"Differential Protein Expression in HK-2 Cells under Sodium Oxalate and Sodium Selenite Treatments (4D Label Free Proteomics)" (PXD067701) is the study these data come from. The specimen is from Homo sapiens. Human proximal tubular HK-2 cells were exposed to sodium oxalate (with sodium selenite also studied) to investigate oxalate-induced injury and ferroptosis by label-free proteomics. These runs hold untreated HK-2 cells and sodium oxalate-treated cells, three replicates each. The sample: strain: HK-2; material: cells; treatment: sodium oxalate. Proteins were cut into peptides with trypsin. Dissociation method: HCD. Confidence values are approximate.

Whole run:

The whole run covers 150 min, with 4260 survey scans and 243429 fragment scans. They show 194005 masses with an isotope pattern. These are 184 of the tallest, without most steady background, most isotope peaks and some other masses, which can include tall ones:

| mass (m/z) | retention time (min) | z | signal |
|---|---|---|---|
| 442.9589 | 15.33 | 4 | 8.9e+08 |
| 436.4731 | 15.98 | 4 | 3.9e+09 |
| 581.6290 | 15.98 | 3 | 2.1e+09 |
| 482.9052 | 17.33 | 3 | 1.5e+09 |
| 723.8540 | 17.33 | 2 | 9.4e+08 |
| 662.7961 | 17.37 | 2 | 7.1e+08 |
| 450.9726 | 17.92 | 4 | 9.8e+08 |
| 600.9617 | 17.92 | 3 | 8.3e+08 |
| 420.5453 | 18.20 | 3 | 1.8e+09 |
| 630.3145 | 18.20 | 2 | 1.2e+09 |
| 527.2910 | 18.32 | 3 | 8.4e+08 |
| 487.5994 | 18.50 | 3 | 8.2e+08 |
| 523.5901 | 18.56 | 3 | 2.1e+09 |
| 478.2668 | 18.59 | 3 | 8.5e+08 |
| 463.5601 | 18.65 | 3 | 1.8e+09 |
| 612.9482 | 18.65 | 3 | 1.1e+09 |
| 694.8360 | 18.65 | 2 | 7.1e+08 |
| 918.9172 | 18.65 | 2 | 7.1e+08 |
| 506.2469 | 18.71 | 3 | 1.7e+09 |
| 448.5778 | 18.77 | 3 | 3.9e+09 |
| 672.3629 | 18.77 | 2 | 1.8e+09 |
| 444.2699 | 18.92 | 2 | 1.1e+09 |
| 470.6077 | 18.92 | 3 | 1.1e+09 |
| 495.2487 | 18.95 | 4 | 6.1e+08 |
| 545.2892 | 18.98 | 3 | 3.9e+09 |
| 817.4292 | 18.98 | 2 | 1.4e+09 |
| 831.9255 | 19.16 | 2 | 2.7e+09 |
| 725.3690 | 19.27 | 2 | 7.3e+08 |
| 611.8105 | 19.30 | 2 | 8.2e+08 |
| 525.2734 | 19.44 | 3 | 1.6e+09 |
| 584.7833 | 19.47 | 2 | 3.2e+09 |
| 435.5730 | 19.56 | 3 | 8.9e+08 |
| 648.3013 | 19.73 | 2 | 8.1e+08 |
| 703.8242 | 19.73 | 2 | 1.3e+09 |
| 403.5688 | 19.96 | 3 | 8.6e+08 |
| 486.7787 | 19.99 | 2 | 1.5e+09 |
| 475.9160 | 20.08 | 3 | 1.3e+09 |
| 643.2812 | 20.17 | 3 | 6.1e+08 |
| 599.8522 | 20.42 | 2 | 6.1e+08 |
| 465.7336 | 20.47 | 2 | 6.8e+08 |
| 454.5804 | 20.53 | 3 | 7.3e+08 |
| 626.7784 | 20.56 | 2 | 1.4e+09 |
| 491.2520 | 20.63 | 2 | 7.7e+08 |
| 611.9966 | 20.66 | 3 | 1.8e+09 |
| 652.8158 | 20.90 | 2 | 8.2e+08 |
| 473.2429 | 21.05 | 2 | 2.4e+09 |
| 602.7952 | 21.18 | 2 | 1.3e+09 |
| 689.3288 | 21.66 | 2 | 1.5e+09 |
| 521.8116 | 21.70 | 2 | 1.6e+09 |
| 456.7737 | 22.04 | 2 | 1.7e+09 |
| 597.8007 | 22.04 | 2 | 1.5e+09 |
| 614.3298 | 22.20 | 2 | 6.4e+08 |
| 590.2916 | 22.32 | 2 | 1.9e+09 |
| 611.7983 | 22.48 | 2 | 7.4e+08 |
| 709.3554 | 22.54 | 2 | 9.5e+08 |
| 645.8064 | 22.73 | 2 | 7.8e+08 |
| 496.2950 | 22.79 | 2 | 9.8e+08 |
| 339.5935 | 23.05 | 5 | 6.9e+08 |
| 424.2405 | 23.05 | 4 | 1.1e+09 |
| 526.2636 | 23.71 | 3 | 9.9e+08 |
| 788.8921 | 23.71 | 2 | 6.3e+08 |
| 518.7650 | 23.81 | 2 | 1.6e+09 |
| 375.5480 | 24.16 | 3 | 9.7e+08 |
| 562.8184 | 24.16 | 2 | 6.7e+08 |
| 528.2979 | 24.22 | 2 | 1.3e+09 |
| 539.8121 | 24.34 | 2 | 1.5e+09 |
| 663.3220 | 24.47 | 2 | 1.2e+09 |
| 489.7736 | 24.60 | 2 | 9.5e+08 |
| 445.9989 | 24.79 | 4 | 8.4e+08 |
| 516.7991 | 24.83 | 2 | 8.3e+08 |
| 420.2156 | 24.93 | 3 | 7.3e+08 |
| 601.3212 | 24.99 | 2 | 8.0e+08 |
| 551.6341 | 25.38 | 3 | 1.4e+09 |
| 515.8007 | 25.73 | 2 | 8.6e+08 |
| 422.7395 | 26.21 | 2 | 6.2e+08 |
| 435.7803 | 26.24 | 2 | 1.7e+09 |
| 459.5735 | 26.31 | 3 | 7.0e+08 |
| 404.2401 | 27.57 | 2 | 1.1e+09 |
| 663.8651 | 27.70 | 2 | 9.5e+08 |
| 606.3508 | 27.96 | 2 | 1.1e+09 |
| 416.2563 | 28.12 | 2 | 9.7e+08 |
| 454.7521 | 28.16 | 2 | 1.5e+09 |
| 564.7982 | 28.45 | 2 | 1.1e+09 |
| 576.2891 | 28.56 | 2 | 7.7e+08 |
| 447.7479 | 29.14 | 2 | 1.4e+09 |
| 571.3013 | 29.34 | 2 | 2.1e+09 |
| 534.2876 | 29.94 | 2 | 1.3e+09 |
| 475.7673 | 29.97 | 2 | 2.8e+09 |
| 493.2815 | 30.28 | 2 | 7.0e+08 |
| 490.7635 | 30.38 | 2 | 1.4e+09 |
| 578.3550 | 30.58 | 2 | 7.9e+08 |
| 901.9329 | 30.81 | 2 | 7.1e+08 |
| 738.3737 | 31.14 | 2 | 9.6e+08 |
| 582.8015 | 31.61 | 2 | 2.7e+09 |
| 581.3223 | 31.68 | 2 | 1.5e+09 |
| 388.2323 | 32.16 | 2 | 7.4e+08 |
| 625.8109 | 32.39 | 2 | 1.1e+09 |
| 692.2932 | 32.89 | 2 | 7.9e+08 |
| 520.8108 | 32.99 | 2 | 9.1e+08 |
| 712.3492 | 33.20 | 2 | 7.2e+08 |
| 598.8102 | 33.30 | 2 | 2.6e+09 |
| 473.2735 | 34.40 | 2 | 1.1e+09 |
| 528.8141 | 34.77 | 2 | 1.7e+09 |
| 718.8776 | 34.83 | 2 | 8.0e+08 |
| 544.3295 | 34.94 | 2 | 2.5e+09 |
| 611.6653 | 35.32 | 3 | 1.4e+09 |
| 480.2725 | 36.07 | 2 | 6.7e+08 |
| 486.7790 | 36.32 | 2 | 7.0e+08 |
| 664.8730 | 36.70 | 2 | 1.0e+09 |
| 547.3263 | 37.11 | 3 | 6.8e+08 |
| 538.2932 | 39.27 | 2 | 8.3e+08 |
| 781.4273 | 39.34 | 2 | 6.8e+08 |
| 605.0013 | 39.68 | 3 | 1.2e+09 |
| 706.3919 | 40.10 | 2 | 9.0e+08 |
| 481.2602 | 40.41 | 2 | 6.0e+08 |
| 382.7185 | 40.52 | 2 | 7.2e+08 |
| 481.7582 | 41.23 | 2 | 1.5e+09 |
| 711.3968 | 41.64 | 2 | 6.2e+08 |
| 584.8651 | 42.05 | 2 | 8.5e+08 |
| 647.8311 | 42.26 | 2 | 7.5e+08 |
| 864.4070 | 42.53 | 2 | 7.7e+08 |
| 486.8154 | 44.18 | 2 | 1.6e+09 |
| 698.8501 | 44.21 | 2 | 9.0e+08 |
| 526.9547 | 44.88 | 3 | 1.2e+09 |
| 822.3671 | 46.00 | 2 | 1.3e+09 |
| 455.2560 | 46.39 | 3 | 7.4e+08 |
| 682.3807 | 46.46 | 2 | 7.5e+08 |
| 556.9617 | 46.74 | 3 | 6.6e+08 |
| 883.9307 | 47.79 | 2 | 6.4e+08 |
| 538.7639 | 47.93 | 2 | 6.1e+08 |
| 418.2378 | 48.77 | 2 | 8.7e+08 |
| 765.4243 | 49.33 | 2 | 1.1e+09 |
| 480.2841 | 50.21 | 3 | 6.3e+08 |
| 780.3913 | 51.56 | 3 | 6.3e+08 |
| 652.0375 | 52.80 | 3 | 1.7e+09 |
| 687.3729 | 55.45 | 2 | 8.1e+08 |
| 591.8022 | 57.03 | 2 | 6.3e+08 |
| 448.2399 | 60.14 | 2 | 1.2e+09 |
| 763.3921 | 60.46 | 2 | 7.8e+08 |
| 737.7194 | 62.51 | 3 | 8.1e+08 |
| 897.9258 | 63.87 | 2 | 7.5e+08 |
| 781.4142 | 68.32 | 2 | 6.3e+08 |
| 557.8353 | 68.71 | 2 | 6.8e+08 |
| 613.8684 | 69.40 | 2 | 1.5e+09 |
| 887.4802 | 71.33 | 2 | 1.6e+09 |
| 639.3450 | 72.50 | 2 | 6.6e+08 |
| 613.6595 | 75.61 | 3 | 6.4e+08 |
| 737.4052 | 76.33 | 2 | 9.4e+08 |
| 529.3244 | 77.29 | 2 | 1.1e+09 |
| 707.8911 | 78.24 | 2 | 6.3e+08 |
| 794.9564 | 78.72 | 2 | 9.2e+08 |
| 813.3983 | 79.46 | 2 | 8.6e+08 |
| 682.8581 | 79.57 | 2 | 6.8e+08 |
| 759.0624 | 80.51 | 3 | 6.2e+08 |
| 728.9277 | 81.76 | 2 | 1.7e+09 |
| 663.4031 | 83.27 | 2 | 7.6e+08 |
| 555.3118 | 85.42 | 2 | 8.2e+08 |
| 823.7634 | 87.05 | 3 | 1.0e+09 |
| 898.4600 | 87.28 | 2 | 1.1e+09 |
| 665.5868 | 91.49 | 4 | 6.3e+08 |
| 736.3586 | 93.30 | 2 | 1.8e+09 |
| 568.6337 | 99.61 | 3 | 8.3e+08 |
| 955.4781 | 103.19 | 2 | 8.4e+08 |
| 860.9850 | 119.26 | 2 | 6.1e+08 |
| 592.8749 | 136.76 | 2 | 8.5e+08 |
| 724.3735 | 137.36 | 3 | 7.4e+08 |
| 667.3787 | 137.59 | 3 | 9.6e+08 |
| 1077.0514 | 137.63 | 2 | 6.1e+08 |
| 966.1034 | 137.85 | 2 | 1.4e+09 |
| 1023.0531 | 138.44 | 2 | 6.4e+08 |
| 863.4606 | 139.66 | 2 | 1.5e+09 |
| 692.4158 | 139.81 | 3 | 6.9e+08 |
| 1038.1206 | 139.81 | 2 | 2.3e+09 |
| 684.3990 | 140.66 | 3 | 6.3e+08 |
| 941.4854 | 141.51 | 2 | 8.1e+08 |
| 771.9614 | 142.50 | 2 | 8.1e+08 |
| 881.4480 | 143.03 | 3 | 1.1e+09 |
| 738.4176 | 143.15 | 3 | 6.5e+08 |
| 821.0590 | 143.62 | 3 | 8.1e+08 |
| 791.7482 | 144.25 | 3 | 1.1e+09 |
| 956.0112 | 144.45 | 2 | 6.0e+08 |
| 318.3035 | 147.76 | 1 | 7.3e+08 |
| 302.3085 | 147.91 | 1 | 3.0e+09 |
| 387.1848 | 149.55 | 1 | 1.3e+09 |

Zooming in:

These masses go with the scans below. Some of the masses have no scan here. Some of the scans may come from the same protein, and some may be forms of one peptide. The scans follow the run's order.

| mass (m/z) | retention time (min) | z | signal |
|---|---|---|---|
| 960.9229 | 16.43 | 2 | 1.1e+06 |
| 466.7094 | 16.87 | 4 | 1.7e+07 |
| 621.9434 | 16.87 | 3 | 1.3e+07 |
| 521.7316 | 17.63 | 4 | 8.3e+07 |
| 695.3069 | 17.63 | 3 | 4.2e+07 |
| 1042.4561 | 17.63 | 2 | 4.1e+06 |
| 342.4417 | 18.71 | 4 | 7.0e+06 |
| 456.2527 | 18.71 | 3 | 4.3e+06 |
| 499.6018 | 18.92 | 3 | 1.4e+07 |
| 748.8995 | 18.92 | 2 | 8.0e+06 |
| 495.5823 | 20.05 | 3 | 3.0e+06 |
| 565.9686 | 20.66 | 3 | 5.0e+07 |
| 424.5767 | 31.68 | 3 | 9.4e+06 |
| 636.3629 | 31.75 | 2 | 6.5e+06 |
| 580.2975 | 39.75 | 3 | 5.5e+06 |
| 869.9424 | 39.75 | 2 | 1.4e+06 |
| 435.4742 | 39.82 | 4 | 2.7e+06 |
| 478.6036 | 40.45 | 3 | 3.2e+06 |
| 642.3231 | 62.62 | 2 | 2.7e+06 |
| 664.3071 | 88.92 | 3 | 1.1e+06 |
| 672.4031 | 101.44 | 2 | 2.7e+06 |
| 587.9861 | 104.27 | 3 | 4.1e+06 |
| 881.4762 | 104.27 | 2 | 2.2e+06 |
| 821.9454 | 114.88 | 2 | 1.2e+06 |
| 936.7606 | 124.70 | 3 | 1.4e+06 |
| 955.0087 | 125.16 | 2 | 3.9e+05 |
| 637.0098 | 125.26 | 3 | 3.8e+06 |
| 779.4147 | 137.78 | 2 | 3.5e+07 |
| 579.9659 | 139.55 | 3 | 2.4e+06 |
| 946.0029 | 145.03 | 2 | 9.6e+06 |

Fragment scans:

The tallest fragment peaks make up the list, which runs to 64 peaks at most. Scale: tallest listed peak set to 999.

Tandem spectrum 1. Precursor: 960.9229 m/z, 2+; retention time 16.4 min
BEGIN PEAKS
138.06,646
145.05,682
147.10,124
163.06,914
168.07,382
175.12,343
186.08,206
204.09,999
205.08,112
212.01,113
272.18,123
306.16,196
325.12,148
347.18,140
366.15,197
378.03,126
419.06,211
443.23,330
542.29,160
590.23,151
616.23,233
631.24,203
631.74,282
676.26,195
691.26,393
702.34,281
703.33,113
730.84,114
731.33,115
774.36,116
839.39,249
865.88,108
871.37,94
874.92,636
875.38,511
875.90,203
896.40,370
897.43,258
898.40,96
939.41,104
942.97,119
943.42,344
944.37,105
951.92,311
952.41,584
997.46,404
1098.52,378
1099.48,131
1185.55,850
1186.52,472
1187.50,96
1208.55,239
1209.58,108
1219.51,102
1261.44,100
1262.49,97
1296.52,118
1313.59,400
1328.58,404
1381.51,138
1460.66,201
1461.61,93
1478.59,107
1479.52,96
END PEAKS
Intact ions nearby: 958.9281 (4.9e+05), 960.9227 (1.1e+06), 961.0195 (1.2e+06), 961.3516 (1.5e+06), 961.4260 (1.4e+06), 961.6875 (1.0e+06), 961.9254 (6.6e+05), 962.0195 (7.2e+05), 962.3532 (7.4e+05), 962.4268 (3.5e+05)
Peak identities:
ion	m/z
y1	175.12
y2	306.16
y3	443.23
y4	542.29
b7-H2O	590.23
y5	702.34
y12(2+)	730.84
y13(2+)	774.36
y6	839.39
y16-H2O(2+)	865.88
y7	896.40
precursor-H2O(2+)	951.92
precursor-NH3(2+)	952.41
y8	997.46
y9	1098.52
y10	1185.55
b13	1219.51
y11	1313.59
y12	1460.66
b15-NH3	1461.61
b15	1478.59
Likeliest peptide: GDGGSSFQSTTGHC(+57.02)VHMR
Confidence: 99%
Source protein: Heterogeneous nuclear ribonucleoprotein H2 (HNRNPH2, P55795)

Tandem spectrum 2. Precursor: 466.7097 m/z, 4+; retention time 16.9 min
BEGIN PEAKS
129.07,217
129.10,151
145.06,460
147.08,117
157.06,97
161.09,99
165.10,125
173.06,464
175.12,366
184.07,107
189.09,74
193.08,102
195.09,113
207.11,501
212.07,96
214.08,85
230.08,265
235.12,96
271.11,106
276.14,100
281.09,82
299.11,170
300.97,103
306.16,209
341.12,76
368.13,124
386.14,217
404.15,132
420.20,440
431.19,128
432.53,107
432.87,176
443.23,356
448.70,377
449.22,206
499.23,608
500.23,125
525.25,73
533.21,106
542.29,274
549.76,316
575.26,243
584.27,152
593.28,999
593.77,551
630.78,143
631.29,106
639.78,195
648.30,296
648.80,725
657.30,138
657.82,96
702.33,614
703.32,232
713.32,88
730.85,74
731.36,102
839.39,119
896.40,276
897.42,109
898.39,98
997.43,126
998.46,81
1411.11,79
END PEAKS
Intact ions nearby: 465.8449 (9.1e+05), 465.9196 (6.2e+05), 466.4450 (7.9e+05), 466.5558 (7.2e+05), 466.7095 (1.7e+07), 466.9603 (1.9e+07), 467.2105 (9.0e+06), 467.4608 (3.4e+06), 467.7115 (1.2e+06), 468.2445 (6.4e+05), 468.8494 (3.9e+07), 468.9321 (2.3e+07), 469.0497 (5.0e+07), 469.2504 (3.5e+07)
Relative to scan 1, the neutral mass is about 57.02 Da lighter. Shared peaks include scan 1's y1, y2, y3, y4, y5, y6, y7 and y12(2+).
Peak identities:
ion	m/z
a2	145.06
b2	173.06
y1	175.12
int. GH	195.09
b3-H2O	212.07
b3	230.08
int. FQ	276.14
b4-H2O	299.11
y2	306.16
b5-H2O	386.14
b5	404.15
y6(2+)	420.20
y3	443.23
y7(2+)	448.70
y8(2+)	499.23
y4-NH3	525.25
b6-H2O	533.21
y4	542.29
y9(2+)	549.76
y10-H2O(2+)	584.27
y10(2+)	593.28
y11-H2O(2+)	648.30
y11-NH3(2+)	648.80
y11(2+)	657.30
y5	702.33
y12(2+)	730.85
y6	839.39
y7	896.40
Likeliest peptide: DGGSSFQSTTGHC(+57.02)VHMR
Confidence: 99%
Source protein: Heterogeneous nuclear ribonucleoprotein H2 (HNRNPH2, P55795)

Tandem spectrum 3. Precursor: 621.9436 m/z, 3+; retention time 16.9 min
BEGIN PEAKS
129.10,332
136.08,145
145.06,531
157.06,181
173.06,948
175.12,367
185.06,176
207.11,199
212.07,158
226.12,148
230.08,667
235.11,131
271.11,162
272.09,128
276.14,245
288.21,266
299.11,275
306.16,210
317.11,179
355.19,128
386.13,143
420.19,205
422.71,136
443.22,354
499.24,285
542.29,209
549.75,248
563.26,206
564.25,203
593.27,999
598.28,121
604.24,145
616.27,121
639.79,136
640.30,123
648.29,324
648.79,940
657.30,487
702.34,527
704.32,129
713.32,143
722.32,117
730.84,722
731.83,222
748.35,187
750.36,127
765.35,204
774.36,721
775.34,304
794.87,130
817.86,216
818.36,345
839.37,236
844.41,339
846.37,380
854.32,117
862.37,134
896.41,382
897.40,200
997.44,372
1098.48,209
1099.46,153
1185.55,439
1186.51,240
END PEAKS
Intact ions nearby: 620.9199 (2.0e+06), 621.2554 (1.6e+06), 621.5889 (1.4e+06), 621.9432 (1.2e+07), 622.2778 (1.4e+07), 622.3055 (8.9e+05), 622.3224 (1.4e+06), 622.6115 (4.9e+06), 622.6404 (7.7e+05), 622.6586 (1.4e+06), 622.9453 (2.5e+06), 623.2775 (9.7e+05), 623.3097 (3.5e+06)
The same neutral mass as scan 2, at another charge and at about the same time. Recurring here: that scan's y5, y6(2+), y7, y8(2+), y9(2+), y10(2+), y11(2+) and y12(2+).
Peak identities:
ion	m/z
a2	145.06
b2	173.06
y1	175.12
int. SF-CO	207.11
b3-H2O	212.07
b3	230.08
int. SF	235.11
b4-H2O	299.11
y2	306.16
b4	317.11
b5-H2O	386.13
y6(2+)	420.19
y3	443.22
y8(2+)	499.24
y4	542.29
y9(2+)	549.75
y10(2+)	593.27
precursor-NH3(3+)	616.27
y11-H2O(2+)	648.29
y11-NH3(2+)	648.79
y11(2+)	657.30
y5	702.34
y12-NH3(2+)	722.32
y12(2+)	730.84
y13-H2O(2+)	765.35
y13(2+)	774.36
y14(2+)	817.86
y14(2+) M+1	818.36
y6	839.37
y15(2+)	846.37
y7	896.41
y8	997.44
y9	1098.48
y10	1185.55
Likeliest peptide: DGGSSFQSTTGHC(+57.02)VHMR
Confidence: 99%
Source protein: Heterogeneous nuclear ribonucleoprotein H2 (HNRNPH2, P55795)

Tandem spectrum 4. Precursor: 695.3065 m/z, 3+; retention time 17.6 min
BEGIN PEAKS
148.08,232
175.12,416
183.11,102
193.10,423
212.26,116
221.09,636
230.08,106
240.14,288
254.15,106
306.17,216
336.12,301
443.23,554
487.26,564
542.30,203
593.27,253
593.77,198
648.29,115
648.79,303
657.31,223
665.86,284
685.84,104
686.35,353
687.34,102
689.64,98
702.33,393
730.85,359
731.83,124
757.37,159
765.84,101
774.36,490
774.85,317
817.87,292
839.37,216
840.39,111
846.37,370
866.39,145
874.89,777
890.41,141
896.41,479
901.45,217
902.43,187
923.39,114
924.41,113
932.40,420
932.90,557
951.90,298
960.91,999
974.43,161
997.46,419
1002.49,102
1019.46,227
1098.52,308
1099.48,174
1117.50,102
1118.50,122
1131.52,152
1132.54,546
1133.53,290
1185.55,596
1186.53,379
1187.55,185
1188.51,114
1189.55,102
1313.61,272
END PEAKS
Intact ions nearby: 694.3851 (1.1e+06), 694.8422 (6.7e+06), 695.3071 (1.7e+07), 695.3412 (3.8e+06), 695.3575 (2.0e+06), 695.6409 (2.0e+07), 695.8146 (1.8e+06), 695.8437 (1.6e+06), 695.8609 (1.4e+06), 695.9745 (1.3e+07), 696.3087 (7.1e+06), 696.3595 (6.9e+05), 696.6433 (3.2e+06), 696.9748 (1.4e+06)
Against scan 1, this peptide measures about 163.07 Da heavier. Shared peaks include that scan's y6, y7, y8, y9, y10, y11, y12(2+) and y13(2+).
Peak identities:
ion	m/z
y1	175.12
a2	193.10
b2	221.09
int. GDG	230.08
y2	306.17
b3	336.12
y4	542.30
y10(2+)	593.27
y11-H2O(2+)	648.29
y11-NH3(2+)	648.79
y11(2+)	657.31
precursor-NH3(3+)	689.64
y5	702.33
y12(2+)	730.85
y13-NH3(2+)	765.84
y13(2+)	774.36
y14(2+)	817.87
y6	839.37
y15(2+)	846.37
y16-NH3(2+)	866.39
y16(2+)	874.89
y7	896.41
y17-H2O(2+)	923.39
y17(2+)	932.40
y17(2+) M+1	932.90
y18-H2O(2+)	951.90
y18(2+)	960.91
y8	997.46
y9	1098.52
y10	1185.55
b12	1188.51
y11	1313.61
Likeliest peptide: YGDGGSSFQSTTGHC(+57.02)VHMR
Confidence: 99%
Source protein: Heterogeneous nuclear ribonucleoprotein H2 (HNRNPH2, P55795)

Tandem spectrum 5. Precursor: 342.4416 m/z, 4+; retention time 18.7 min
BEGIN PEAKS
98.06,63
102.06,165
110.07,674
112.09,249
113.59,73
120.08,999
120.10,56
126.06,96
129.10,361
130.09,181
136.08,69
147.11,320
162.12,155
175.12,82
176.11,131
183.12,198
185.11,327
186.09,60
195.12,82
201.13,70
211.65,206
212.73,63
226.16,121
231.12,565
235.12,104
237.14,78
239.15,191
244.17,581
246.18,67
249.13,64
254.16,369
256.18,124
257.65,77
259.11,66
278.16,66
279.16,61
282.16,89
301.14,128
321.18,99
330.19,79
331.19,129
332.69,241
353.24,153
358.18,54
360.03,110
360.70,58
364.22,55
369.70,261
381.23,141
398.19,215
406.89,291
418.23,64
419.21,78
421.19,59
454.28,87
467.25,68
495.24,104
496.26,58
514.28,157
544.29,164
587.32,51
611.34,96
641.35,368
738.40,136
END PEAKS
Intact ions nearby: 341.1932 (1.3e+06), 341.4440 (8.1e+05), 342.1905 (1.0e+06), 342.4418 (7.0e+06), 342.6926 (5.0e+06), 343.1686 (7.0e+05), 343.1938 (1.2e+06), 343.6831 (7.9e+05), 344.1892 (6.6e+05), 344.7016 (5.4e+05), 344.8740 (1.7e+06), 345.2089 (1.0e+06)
Peak identities:
ion	m/z
a1	102.06
immonium H	110.07
immonium R-NH3	112.09
immonium F	120.08
y1-H2O	129.10
y1-NH3	130.09
immonium Y	136.08
y1	147.11
int. PP	195.12
y2-H2O	226.16
int. HP	235.12
y2	244.17
a2	249.13
int. RP	254.16
int. VR	256.18
b4-H2O(2+)	257.65
b2-H2O	259.11
y7(3+)	279.16
int. YH	301.14
y5(2+)	321.18
y8(3+)	331.19
b3-H2O	358.18
y9(3+)	364.22
y6(2+)	369.70
y3	381.23
int. PYH	398.19
y7(2+)	418.23
b4-H2O	514.28
y4	544.29
b5-H2O	611.34
y5	641.35
y6	738.40
Likeliest peptide: EFVRPPPYHPK
Confidence: 99%
Source protein: Large ribosomal subunit protein mL38 (MRPL38, Q96DV4)

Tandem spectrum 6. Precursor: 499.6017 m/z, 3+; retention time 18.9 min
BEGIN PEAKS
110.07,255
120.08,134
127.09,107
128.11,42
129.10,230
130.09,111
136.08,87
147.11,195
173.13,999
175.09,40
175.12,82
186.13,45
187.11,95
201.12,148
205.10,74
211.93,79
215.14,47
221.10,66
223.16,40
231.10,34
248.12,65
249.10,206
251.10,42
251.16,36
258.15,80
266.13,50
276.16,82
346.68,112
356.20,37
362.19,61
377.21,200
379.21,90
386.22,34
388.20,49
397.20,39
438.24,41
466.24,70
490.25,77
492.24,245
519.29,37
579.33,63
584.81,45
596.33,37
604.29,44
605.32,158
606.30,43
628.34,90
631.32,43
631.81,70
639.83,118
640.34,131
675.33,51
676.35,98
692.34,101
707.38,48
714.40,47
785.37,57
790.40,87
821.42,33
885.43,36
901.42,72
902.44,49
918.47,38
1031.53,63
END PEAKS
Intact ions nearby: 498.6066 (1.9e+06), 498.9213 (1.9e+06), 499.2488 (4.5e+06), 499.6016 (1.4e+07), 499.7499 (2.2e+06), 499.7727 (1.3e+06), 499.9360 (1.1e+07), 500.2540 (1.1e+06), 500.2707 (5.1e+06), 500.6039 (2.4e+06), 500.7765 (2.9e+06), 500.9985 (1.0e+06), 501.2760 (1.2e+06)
Peak identities:
ion	m/z
immonium H	110.07
y1-H2O	129.10
y1-NH3	130.09
y1	147.11
a2	173.13
b2	201.12
int. TE	231.10
y2-H2O	258.15
int. QH	266.13
y2	276.16
y3	377.21
int. IQH	379.21
b4	466.24
y4	492.24
b5	579.33
y10(2+)	584.81
y5	605.32
y11-H2O(2+)	639.83
y11-NH3(2+)	640.34
y6	676.35
b6	707.38
y7	790.40
b7	821.42
y8-NH3	901.42
y8	918.47
y9	1031.53
Likeliest peptide: SIQHIQNAIDTEK
Confidence: 99%
Source protein: ATP synthase peripheral stalk subunit b, mitochondrial (ATP5PB, P24539)

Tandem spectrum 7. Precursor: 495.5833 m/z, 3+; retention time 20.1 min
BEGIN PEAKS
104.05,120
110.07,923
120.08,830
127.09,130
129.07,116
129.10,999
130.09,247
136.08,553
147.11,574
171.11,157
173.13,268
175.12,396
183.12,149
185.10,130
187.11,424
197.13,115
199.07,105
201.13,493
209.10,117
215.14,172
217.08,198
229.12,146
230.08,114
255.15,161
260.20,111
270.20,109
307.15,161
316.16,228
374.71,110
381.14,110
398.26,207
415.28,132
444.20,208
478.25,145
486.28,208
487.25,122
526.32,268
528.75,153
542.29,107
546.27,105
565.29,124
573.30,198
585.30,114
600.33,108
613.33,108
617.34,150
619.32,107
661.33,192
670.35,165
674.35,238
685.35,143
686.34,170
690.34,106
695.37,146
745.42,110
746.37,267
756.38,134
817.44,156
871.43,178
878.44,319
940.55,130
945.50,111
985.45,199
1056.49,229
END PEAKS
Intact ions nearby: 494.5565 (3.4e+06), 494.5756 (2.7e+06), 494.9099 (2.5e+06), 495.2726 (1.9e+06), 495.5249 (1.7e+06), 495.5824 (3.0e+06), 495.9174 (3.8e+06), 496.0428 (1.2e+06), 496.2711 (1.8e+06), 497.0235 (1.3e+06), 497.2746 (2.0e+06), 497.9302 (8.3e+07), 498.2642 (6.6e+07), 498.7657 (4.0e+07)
Peak identities:
ion	m/z
immonium H	110.07
y1-H2O	129.10
y1-NH3	130.09
y1	147.11
a2	173.13
b2-H2O	183.12
b2	201.13
y2	307.15
b3	316.16
y3	444.20
y9(2+)	528.75
y10(2+)	585.30
y5	685.35
y12(2+)	686.34
y6	756.38
y7	871.43
y8	985.45
y9	1056.49
Likeliest peptide: ISDIANDALQHC(+57.02)K
Confidence: 99%
Source protein: Transcription initiation factor TFIID subunit 10 (TAF10, Q12962)

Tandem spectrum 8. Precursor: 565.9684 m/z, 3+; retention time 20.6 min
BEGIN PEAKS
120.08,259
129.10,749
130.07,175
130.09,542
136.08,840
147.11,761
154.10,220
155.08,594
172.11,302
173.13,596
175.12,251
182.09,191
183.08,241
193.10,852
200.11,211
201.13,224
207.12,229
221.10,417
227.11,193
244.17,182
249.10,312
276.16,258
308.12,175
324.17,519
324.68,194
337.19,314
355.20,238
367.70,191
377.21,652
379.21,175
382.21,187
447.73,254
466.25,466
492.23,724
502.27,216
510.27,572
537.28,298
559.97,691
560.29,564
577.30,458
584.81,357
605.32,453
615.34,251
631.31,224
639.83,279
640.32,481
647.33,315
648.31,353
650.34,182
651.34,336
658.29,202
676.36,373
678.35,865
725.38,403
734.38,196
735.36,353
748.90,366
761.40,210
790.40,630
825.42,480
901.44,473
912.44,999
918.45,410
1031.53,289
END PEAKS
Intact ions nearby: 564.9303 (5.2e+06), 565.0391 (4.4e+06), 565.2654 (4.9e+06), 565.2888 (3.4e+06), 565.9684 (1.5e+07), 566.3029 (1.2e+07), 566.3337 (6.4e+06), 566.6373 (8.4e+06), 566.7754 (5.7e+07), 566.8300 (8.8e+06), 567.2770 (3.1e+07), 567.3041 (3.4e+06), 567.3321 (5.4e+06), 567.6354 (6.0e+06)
Relative to scan 6, this peptide measures about 199.10 Da heavier. Recurring here: that scan's y3, y4, y5, y6, y7, y8, y9 and y10(2+).
Peak identities:
ion	m/z
y1-H2O	129.10
y2-NH3(2+)	130.07
y1-NH3	130.09
y1	147.11
a2	172.11
int. SI-CO	173.13
b2-H2O	182.09
b2-NH3	183.08
b2	200.11
int. SI	201.13
y2	276.16
b6-H2O(2+)	324.17
y3	377.21
int. IQH	379.21
b4-H2O	382.21
int. SIQH	466.25
y4	492.23
b9-NH3(2+)	502.27
b5-H2O	510.27
b10-H2O(2+)	537.28
precursor-H2O(3+)	559.97
precursor-NH3(3+)	560.29
y10(2+)	584.81
y5	605.32
y11-H2O(2+)	639.83
y11-NH3(2+)	640.32
b6-H2O	647.33
b6-NH3	648.31
b12-H2O(2+)	651.34
y6	676.36
y13(2+)	748.90
b7-NH3	761.40
y7	790.40
y8-NH3	901.44
y8	918.45
y9	1031.53
Likeliest peptide: QASIQHIQNAIDTEK
Confidence: 99%
Source protein: ATP synthase peripheral stalk subunit b, mitochondrial (ATP5PB, P24539)

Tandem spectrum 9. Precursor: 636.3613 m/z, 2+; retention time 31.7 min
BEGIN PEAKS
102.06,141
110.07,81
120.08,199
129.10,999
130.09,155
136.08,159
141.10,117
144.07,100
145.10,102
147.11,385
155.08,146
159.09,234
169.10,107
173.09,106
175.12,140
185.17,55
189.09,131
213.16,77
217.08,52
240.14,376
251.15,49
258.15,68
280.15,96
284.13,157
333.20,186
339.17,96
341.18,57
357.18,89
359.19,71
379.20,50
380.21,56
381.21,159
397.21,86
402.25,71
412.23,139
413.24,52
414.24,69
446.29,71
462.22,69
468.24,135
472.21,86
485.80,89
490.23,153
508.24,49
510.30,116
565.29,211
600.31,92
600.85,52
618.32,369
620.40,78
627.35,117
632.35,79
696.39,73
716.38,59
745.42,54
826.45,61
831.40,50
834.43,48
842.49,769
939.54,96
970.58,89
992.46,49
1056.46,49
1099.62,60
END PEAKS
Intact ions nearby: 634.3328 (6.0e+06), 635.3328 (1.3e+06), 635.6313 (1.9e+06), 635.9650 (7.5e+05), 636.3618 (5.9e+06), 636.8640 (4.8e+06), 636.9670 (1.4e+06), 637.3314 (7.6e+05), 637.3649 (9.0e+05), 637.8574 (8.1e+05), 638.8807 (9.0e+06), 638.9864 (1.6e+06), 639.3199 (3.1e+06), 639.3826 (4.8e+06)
Peak identities:
ion	m/z
immonium E	102.06
y1-H2O	129.10
y1-NH3	130.09
a2	145.10
y1	147.11
b2-H2O	155.08
immonium W	159.09
b2	173.09
b3-H2O	284.13
y2	333.20
int. PLGE	397.21
b4-H2O	412.23
y7-NH3(2+)	413.24
y8(2+)	485.80
int. PLGEL	510.30
y10(2+)	600.85
precursor-H2O(2+)	627.35
y5	632.35
y6	745.42
b8	826.45
y7	842.49
y8	970.58
y9	1099.62
Likeliest peptide: ATEKPLGELWK
Confidence: 99%
Source protein: Thymidylate kinase (DTYMK, P23919)

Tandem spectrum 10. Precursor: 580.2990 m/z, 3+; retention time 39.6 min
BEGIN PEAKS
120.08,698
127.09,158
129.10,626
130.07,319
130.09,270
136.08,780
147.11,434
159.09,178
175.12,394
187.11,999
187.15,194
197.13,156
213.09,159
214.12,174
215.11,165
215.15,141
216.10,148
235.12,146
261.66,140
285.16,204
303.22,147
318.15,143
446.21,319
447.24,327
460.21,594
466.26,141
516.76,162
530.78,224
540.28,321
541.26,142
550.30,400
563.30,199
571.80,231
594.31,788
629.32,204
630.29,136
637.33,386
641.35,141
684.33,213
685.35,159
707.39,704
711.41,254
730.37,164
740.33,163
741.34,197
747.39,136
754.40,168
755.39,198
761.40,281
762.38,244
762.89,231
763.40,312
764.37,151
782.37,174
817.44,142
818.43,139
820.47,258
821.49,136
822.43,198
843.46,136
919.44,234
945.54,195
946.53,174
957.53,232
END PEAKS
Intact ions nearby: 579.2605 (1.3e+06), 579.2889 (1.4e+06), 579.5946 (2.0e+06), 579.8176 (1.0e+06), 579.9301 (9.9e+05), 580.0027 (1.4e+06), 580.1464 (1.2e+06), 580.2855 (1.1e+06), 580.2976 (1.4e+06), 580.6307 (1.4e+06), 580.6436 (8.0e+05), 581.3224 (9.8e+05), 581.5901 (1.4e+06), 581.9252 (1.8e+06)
Peak identities:
ion	m/z
immonium F	120.08
y1	175.12
a2	187.11
b2	215.11
y4	447.24
b8(2+)	460.21
y5	594.31
y6	707.39
y13(2+)	762.89
y13(2+) M+1	763.40
y7	820.47
y8	957.53
Likeliest peptide: DVEDHSVHLLFSANR
Confidence: 99%
Source protein: Thymidylate kinase (DTYMK, P23919)

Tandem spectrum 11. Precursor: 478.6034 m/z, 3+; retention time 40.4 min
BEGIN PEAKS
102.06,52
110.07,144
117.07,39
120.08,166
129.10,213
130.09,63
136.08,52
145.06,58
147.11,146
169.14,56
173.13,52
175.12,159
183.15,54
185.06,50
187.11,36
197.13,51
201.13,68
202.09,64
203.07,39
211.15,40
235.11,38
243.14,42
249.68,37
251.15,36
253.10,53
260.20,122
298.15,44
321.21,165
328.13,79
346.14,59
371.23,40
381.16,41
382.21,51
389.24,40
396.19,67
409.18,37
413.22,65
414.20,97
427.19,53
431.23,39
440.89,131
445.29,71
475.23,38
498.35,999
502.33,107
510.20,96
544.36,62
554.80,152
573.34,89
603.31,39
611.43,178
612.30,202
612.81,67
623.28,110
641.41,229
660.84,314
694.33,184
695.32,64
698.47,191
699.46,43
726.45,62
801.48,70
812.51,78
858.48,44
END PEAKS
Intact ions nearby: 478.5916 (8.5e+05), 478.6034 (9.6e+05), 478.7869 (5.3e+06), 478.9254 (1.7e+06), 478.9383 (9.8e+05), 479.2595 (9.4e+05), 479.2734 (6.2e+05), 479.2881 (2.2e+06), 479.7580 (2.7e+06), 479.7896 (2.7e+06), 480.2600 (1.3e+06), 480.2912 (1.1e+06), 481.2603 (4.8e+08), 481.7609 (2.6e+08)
Peak identities:
ion	m/z
immonium E	102.06
immonium H	110.07
y1-H2O	129.10
y1-NH3	130.09
y1	147.11
b2	253.10
y2	260.20
y6(2+)	321.21
b3	381.16
int. PVAN	382.21
y4	445.29
b4	510.20
y5	544.36
b5	623.28
y6	641.41
b6	694.33
Likeliest peptide: DHQEIAVPVANLK
Confidence: 99%
Source protein: Nucleoplasmin-3 (NPM3, O75607)

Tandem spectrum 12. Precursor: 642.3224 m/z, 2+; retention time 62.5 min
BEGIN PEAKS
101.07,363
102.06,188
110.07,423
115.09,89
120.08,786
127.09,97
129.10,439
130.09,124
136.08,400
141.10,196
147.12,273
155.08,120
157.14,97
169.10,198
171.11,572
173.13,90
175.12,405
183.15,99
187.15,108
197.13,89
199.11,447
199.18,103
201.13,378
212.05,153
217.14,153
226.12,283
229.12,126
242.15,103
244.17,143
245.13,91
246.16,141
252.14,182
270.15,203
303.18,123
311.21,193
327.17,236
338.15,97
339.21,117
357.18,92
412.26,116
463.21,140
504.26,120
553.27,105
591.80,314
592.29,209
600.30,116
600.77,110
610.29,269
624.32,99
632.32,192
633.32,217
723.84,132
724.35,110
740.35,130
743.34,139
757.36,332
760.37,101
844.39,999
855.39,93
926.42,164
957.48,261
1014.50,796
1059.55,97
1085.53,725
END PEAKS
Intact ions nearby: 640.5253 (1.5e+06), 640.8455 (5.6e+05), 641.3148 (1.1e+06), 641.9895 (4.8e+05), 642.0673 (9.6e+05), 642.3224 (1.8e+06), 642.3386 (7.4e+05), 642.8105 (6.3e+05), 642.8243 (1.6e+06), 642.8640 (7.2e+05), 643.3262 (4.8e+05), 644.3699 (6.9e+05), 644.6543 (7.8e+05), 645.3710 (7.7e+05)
Peak identities:
ion	m/z
immonium Q	101.07
immonium F	120.08
int. PA-CO	141.10
int. PA	169.10
a2	171.11
int. LS-CO	173.13
y1	175.12
b2	199.11
int. LS	201.13
int. PAG	226.12
a3	242.15
b3-H2O	252.14
b3	270.15
b4	327.17
int. PAGL	339.21
y3	463.21
y10(2+)	591.80
y4	610.29
precursor-H2O(2+)	633.32
y5	757.36
y6	844.39
y7	957.48
y8	1014.50
y9	1085.53
Likeliest peptide: TPAGLSFFQC(+57.02)R
Confidence: 99%
Source protein: Large ribosomal subunit protein mL38 (MRPL38, Q96DV4)

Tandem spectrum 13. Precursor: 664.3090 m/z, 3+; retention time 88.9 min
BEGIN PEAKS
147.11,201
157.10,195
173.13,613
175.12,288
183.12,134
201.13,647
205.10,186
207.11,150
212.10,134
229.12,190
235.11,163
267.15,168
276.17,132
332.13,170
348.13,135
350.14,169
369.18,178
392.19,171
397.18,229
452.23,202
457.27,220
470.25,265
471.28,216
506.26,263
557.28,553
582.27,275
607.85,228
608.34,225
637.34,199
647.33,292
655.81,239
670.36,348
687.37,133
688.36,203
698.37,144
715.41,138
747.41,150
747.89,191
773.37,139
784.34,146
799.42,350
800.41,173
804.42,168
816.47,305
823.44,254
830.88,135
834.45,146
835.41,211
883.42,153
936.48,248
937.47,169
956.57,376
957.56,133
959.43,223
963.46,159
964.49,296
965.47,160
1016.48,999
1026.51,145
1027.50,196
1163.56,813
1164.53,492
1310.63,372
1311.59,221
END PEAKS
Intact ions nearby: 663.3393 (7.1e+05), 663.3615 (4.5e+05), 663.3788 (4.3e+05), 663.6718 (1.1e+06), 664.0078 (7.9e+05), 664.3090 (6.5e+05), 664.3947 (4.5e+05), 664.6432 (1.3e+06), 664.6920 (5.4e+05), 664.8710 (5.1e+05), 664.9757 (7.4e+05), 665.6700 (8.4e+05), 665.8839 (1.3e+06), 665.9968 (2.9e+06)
Peak identities:
ion	m/z
a2	173.13
y1	175.12
b2-H2O	183.12
b2	201.13
y3(2+)	207.11
y2	276.17
int. TMD	348.13
int. DSF	350.14
y4-H2O	452.23
y4	470.25
y5	557.28
y10(2+)	582.27
y11(2+)	655.81
y6	670.36
y7	799.42
y8	959.43
y9	1016.48
y10	1163.56
y11	1310.63
Likeliest peptide: VTMDSFFFGC(+57.02)ELSGHTR
Confidence: 99%
Source protein: Nucleoplasmin-3 (NPM3, O75607)

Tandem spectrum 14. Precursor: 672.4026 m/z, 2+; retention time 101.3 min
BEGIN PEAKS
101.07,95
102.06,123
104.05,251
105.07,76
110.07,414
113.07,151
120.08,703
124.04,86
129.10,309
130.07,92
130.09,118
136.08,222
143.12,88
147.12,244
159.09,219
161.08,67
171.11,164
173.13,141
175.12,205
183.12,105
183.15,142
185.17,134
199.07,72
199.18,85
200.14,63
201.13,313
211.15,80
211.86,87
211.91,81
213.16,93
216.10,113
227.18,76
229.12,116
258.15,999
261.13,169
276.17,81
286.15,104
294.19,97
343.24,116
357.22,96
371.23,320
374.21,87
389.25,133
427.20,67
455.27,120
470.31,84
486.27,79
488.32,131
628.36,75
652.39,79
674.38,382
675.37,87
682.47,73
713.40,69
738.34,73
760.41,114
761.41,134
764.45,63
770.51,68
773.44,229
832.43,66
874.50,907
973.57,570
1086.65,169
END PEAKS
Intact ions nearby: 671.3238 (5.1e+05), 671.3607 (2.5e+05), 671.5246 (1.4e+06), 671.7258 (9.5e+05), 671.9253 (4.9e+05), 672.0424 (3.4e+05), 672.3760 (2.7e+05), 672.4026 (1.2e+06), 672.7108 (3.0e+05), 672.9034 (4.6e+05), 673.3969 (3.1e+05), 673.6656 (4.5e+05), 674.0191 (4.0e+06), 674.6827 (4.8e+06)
Peak identities:
ion	m/z
immonium E	102.06
y1-H2O	129.10
y1-NH3	130.09
y1	147.12
b3	258.15
int. VTVG	357.22
b4	371.23
y3	389.25
b5	470.31
y4	488.32
y6	674.38
y7	773.44
y8	874.50
y9	973.57
y10	1086.65
Likeliest peptide: SGLLVTVGEVLEK
Confidence: 99%
Source protein: Protein PRRC1 (PRRC1, Q96M27)

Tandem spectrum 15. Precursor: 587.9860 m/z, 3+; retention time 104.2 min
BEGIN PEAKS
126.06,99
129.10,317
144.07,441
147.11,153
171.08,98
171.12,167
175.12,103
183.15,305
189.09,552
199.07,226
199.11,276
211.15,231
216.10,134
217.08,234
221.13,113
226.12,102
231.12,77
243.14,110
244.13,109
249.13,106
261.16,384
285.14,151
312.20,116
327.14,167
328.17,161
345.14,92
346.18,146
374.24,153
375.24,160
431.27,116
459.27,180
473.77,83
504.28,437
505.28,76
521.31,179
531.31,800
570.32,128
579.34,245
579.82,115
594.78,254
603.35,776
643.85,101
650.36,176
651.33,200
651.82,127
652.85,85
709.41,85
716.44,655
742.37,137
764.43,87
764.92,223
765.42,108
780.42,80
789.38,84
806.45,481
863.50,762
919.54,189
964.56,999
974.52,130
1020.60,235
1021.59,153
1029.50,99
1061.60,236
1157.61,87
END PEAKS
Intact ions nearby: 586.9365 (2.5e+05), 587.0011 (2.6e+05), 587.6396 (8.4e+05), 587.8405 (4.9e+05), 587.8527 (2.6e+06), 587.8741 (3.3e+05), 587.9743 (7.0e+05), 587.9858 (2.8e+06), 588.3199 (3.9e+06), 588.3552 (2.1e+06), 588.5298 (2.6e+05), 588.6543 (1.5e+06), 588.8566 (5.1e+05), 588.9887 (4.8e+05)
Peak identities:
ion	m/z
y1-H2O	129.10
y1	147.11
a2	189.09
b2-H2O	199.07
b2	217.08
y2-NH3	244.13
y2	261.16
b3-H2O	327.14
b3	345.14
y3	374.24
y4-NH3	504.28
y4	521.31
y10-H2O(2+)	570.32
y10(2+)	579.34
y11-H2O(2+)	643.85
y5	650.36
y11(2+)	652.85
y12(2+)	709.41
b6	742.37
y13-H2O(2+)	764.43
y13-NH3(2+)	764.92
y7	806.45
y8	919.54
y9	1020.60
Likeliest peptide: DTQLFHTIGVEFLNK
Confidence: 99%
Source protein: Ras-related protein Rab-9A (RAB9A, P51151)

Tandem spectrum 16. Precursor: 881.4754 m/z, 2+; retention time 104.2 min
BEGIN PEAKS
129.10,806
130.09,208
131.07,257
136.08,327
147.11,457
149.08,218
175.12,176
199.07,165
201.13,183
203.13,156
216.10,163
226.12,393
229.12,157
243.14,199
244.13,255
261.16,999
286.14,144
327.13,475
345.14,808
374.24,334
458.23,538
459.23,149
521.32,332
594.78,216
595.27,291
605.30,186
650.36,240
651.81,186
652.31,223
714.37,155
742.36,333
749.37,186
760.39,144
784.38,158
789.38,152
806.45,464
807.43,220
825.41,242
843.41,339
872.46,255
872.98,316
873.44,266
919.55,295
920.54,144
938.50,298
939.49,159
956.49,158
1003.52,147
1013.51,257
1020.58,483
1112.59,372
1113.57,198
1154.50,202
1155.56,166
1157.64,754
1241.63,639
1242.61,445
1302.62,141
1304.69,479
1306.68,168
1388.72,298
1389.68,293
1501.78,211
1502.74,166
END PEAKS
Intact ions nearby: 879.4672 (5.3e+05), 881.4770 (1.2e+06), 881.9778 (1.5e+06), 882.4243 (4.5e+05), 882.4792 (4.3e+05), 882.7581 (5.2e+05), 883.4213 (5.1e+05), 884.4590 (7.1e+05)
The same neutral mass as scan 15, at another charge and at about the same time. The peaks in common include scan 15's b6, y2, y3, y4, y5, y7, y8 and y9.
Peak identities:
ion	m/z
y1-H2O	129.10
y1-NH3	130.09
b2-H2O	199.07
y2-NH3	244.13
y2	261.16
int. GVE	286.14
b3-H2O	327.13
b3	345.14
y3	374.24
b4	458.23
y4	521.32
b5	605.30
y5	650.36
b6	742.36
y7	806.45
b7-H2O	825.41
b7	843.41
precursor-H2O(2+)	872.46
y8	919.55
b8	956.49
b9	1013.51
y9	1020.58
b10	1112.59
y10	1157.64
b11	1241.63
y11	1304.69
b13	1501.78
Likeliest peptide: DTQLFHTIGVEFLNK
Confidence: 99%
Source protein: Ras-related protein Rab-9A (RAB9A, P51151)

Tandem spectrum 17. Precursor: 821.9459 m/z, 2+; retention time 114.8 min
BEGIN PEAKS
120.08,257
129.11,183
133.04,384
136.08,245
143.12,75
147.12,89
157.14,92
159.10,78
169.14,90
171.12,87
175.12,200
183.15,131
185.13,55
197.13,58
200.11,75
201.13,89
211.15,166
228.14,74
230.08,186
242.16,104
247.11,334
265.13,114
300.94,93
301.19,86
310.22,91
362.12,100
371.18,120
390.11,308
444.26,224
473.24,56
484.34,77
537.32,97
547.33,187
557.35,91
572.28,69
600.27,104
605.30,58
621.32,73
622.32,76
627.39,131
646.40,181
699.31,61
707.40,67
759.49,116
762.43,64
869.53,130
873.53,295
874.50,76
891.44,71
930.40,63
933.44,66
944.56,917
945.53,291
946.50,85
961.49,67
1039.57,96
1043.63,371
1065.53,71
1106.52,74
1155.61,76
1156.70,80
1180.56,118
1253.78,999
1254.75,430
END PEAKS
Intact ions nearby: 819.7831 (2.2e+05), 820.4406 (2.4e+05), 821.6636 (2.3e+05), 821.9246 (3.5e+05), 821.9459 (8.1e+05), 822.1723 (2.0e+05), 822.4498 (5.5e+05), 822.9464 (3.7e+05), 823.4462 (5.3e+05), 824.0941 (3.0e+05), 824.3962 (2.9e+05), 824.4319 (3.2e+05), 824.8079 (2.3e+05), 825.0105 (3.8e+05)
Peak identities:
ion	m/z
immonium C(cam)	133.04
y1	175.12
b2	230.08
int. PLV	310.22
a3	362.12
b3	390.11
y5	547.33
y12(2+)	627.39
y6	646.40
b6	699.31
y13(2+)	707.40
y7	759.49
y8	873.53
y9	944.56
y10	1043.63
y11	1156.70
b11-NH3	1180.56
y12	1253.78
Likeliest peptide: DNC(+57.02)PLVANLVTASLR
Confidence: 90%
Source protein: DNA polymerase delta catalytic subunit (POLD1, P28340)

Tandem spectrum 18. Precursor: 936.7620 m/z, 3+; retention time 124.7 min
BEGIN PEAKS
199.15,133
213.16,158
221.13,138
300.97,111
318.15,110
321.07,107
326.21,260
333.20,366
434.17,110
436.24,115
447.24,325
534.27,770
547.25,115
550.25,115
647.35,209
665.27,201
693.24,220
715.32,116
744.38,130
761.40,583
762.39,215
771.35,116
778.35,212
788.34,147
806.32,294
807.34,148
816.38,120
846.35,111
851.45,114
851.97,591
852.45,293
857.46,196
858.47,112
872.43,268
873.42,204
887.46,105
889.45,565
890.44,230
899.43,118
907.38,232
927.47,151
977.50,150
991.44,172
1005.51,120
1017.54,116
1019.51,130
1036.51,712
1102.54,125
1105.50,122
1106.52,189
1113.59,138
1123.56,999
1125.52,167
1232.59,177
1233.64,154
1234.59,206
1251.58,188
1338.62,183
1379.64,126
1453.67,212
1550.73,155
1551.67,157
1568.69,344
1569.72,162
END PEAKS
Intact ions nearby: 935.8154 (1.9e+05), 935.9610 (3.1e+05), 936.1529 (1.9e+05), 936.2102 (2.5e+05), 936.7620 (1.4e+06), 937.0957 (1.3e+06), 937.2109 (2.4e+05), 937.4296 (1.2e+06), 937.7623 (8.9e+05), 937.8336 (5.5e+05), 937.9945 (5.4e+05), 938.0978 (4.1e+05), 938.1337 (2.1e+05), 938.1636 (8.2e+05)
Peak identities:
ion	m/z
y2	333.20
y3	447.24
y4	534.27
y5	647.35
b6	693.24
y6-NH3	744.38
y6	761.40
b7	806.32
y7-NH3	872.43
y7	889.45
b8	907.38
y8-NH3	1019.51
y8	1036.51
y9-NH3	1106.52
y9	1123.56
y10-NH3	1234.59
y11	1338.62
y12	1453.67
y13-NH3	1551.67
y13	1568.69
Likeliest peptide: GSDC(+57.02)C(+57.02)LLTFSVDDSQSFQNLSNWK
Confidence: 99%
Source protein: Ras-related protein Rab-9A (RAB9A, P51151)

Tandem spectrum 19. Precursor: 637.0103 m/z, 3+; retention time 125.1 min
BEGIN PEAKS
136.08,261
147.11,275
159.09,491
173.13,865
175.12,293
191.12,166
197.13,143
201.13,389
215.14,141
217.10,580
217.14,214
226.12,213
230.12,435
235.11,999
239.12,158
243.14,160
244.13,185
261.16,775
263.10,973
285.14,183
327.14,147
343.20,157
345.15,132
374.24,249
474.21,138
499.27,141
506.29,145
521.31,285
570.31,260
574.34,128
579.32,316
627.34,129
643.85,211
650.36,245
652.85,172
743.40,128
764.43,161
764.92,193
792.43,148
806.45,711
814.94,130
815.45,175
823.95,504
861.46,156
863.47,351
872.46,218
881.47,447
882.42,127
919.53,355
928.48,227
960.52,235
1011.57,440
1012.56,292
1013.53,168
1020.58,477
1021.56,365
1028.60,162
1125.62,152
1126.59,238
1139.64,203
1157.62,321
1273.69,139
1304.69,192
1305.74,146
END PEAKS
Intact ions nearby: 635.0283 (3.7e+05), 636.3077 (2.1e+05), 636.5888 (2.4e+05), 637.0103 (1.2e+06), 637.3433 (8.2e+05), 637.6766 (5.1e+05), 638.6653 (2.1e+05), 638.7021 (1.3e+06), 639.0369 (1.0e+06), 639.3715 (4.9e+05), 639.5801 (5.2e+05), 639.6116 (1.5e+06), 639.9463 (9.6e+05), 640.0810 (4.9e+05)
Compared with scan 16, the neutral mass is about 147.07 Da heavier. Recurring here: scan 16's y3, y4, y5, y7, y8, y9, y10 and y11.
Peak identities:
ion	m/z
y1	147.11
a2	235.11
y2-NH3	244.13
y2	261.16
b2	263.10
int. TQL	343.20
y3	374.24
int. LFHT	499.27
y4	521.31
y10-H2O(2+)	570.31
y10(2+)	579.32
y11-H2O(2+)	643.85
y5	650.36
y11(2+)	652.85
y13-H2O(2+)	764.43
y13-NH3(2+)	764.92
y7	806.45
y14-H2O(2+)	814.94
y14-NH3(2+)	815.45
y14(2+)	823.95
y15-H2O(2+)	872.46
y15(2+)	881.47
y8	919.53
y9	1020.58
y10-H2O	1139.64
y10	1157.62
y11	1304.69
Likeliest peptide: FDTQLFHTIGVEFLNK
Confidence: 99%
Source protein: Ras-related protein Rab-9A (RAB9A, P51151)

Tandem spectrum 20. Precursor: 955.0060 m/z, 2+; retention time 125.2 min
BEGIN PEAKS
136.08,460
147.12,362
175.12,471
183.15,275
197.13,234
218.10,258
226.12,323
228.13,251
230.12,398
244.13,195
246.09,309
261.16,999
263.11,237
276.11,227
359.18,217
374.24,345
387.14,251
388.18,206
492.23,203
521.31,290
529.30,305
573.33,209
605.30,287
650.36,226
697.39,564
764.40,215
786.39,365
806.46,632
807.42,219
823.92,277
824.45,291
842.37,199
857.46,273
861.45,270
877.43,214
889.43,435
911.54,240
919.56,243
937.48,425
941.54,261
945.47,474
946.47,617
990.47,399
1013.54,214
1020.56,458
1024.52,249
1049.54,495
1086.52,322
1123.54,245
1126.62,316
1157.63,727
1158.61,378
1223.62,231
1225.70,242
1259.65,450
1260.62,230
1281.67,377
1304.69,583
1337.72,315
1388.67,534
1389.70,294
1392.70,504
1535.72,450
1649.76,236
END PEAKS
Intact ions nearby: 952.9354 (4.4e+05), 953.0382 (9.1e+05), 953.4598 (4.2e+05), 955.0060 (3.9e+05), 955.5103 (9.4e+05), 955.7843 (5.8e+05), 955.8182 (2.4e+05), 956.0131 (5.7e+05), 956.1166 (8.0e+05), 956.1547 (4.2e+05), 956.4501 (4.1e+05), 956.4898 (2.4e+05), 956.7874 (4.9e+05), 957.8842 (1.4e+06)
The same neutral mass as scan 19, in a different charge state and at about the same time. Recurring here: scan 19's y2, y3, y4, y5, y7, y9, y10 and y11.
Peak identities:
ion	m/z
y1	147.12
y2-NH3	244.13
y2	261.16
b2	263.11
y3	374.24
y4	521.31
b5	605.30
y5	650.36
y7	806.46
b7	889.43
precursor-NH3(2+)	946.47
b8	990.47
y9	1020.56
b9-NH3	1086.52
y10	1157.63
b11	1259.65
y11	1304.69
b12	1388.67
Likeliest peptide: FDTQLFHTIGVEFLNK
Confidence: 99%
Source protein: Ras-related protein Rab-9A (RAB9A, P51151)

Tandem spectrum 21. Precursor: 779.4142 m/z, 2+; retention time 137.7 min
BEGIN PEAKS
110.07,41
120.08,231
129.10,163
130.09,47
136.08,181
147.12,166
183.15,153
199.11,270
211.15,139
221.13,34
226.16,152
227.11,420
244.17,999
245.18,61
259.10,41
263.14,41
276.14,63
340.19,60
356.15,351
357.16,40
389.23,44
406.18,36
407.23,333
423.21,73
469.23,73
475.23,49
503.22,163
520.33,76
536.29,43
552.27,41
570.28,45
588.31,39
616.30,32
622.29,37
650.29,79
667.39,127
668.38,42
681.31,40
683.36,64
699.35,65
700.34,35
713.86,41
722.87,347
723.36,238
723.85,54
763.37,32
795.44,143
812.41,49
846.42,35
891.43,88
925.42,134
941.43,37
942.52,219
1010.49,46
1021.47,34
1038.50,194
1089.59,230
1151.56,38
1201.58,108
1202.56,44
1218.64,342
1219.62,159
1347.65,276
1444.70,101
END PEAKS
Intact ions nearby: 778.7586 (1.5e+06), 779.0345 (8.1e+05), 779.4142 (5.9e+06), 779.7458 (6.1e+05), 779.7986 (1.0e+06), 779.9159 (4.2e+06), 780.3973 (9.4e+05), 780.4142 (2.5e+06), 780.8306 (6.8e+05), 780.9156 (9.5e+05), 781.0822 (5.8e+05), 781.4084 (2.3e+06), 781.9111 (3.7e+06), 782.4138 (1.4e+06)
Peak identities:
ion	m/z
immonium F	120.08
y1-H2O	129.10
y1-NH3	130.09
immonium Y	136.08
y1	147.12
a2	183.15
int. PE-CO	199.11
b2	211.15
y2-H2O	226.16
int. PE	227.11
y2	244.17
int. EE	259.10
int. FQ	276.14
b3	340.19
int. PEE	356.15
y3	407.23
b4	469.23
int. PEEF	503.22
y4	520.33
int. FFQF	570.28
a5	588.31
b5	616.30
int. PEEFF	650.29
y5	667.39
y11-H2O(2+)	713.86
y11(2+)	722.87
b6	763.37
y6	795.44
b7	891.43
y7	942.52
b8-NH3	1021.47
b8	1038.50
y8	1089.59
y9	1218.64
Likeliest peptide: IPEEFFQFLYPK
Confidence: 99%
Source protein: ATP synthase peripheral stalk subunit b, mitochondrial (ATP5PB, P24539)

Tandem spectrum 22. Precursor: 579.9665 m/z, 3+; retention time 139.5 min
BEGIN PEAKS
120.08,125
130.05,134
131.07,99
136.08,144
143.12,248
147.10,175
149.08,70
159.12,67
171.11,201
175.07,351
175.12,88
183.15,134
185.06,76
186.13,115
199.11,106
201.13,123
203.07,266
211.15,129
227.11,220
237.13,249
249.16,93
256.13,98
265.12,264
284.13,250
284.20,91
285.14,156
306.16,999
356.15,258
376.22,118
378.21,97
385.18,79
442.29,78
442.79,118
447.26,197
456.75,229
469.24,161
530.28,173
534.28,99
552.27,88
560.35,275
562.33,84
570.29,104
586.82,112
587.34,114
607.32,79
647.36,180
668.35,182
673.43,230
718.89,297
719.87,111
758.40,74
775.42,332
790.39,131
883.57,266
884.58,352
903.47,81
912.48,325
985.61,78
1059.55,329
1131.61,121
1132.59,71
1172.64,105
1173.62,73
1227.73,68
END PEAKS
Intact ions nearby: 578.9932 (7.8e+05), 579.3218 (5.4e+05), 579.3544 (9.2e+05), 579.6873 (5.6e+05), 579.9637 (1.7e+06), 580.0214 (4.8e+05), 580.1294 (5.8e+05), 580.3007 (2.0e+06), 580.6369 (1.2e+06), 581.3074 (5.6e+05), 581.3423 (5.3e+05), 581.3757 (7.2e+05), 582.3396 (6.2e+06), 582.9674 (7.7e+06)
Peak identities:
ion	m/z
immonium F	120.08
immonium Y	136.08
a2	175.07
y1	175.12
b2-H2O	185.06
int. VT	201.13
b2	203.07
int. TY-CO	237.13
int. TY	265.12
b3-H2O	284.13
int. FH	285.14
y2	306.16
int. TYI	378.21
b4-H2O	385.18
y7(2+)	456.75
y8(2+)	530.28
y4	534.28
y9(2+)	586.82
y5	647.36
y10(2+)	668.35
y11(2+)	718.89
y6-NH3	758.40
y6	775.42
y7	912.48
y8	1059.55
y9	1172.64
Likeliest peptide: DSVTYIFHQLLDMR
Confidence: 99%
Source protein: Large ribosomal subunit protein mL38 (MRPL38, Q96DV4)

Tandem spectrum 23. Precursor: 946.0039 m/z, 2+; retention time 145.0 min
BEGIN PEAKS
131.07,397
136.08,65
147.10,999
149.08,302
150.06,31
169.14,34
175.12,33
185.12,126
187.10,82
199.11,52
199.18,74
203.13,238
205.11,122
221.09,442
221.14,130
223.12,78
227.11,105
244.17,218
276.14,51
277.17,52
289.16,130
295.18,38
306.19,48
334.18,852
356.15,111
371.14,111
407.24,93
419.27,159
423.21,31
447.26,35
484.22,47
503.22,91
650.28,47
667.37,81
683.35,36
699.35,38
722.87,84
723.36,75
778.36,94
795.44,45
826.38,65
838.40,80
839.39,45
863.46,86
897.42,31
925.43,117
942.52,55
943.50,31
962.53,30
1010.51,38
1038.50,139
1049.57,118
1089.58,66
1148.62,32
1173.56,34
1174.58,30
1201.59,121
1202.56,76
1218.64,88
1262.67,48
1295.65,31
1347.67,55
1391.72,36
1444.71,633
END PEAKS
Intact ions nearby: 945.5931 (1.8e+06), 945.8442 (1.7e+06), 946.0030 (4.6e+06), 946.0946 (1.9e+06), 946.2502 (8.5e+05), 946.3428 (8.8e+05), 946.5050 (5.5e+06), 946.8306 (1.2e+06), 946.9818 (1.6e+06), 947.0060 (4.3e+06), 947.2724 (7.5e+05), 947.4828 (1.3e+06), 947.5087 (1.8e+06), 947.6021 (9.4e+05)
Compared with scan 21, the neutral mass is about 333.18 Da heavier. Recurring here: scan 21's y2, y3, y6, y7, y8, y9 and y11(2+).
Peak identities:
ion	m/z
immonium Y	136.08
b2	221.09
y2	244.17
a3	306.19
b3	334.18
int. PEE	356.15
y3	407.24
a4	419.27
int. FFQ	423.21
b4	447.26
int. PEEF	503.22
int. PEEFF	650.28
y5	667.37
y11(2+)	722.87
y6	795.44
y7	942.52
y8	1089.58
y9-NH3	1201.59
y9	1218.64
y10	1347.67
y11	1444.71
Likeliest peptide: YGLIPEEFFQFLYPK
Confidence: 99%
Source protein: ATP synthase peripheral stalk subunit b, mitochondrial (ATP5PB, P24539)

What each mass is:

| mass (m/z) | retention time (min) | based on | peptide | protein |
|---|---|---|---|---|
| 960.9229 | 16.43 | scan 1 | GDGGSSFQSTTGHC(+57.02)VHMR | HNRNPH2 |
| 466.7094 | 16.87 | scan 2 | DGGSSFQSTTGHC(+57.02)VHMR | HNRNPH2 |
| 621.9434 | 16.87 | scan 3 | DGGSSFQSTTGHC(+57.02)VHMR | HNRNPH2 |
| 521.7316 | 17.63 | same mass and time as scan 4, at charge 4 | YGDGGSSFQSTTGHC(+57.02)VHMR | HNRNPH2 |
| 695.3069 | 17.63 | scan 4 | YGDGGSSFQSTTGHC(+57.02)VHMR | HNRNPH2 |
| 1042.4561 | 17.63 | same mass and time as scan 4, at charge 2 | YGDGGSSFQSTTGHC(+57.02)VHMR | HNRNPH2 |
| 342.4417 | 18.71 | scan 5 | EFVRPPPYHPK | MRPL38 |
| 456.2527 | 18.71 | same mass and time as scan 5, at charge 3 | EFVRPPPYHPK | MRPL38 |
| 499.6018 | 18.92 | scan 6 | SIQHIQNAIDTEK | ATP5PB |
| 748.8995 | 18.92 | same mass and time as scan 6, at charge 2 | SIQHIQNAIDTEK | ATP5PB |
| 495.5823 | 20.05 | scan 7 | ISDIANDALQHC(+57.02)K | TAF10 |
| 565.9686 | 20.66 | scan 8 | QASIQHIQNAIDTEK | ATP5PB |
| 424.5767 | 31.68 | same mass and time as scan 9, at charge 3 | ATEKPLGELWK | DTYMK |
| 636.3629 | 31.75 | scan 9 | ATEKPLGELWK | DTYMK |
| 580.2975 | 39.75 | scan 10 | DVEDHSVHLLFSANR | DTYMK |
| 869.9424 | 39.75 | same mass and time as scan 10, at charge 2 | DVEDHSVHLLFSANR | DTYMK |
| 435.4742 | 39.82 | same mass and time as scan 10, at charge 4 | DVEDHSVHLLFSANR | DTYMK |
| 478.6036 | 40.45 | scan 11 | DHQEIAVPVANLK | NPM3 |
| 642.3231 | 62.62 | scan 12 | TPAGLSFFQC(+57.02)R | MRPL38 |
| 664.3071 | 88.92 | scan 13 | VTMDSFFFGC(+57.02)ELSGHTR | NPM3 |
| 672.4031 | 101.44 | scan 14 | SGLLVTVGEVLEK | PRRC1 |
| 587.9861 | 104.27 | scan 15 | DTQLFHTIGVEFLNK | RAB9A |
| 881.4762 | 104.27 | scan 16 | DTQLFHTIGVEFLNK | RAB9A |
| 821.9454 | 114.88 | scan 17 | DNC(+57.02)PLVANLVTASLR | POLD1 |
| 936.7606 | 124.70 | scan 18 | GSDC(+57.02)C(+57.02)LLTFSVDDSQSFQNLSNWK | RAB9A |
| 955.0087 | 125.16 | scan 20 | FDTQLFHTIGVEFLNK | RAB9A |
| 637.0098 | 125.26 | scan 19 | FDTQLFHTIGVEFLNK | RAB9A |
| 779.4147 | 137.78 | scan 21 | IPEEFFQFLYPK | ATP5PB |
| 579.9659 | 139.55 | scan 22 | DSVTYIFHQLLDMR | MRPL38 |
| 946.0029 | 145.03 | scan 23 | YGLIPEEFFQFLYPK | ATP5PB |

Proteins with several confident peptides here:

- Scans 1, 2, 3 and 4: 3 peptides of Heterogeneous nuclear ribonucleoprotein H2 (HNRNPH2, P55795). These scans cover residues 276-294 of its 449 residues.
- Scans 5, 12 and 22: 3 peptides of Large ribosomal subunit protein mL38 (MRPL38, Q96DV4). These scans cover residues 312-322, 325-338 and 343-353 of its 380 residues.
- Scans 6, 8, 21 and 23: 4 peptides of ATP synthase peripheral stalk subunit b, mitochondrial (ATP5PB, P24539). These scans cover residues 56-70 and 140-154 of its 256 residues.
- Scans 9 and 10: 2 peptides of Thymidylate kinase (DTYMK, P23919). These scans cover residues 62-76 and 202-212 of its 212 residues.
- Scans 11 and 13: 2 peptides of Nucleoplasmin-3 (NPM3, O75607). These scans cover residues 32-48 and 90-102 of its 178 residues.
- Scans 15, 16, 18, 19 and 20: 3 peptides of Ras-related protein Rab-9A (RAB9A, P51151). These scans cover residues 32-47 and 79-102 of its 201 residues.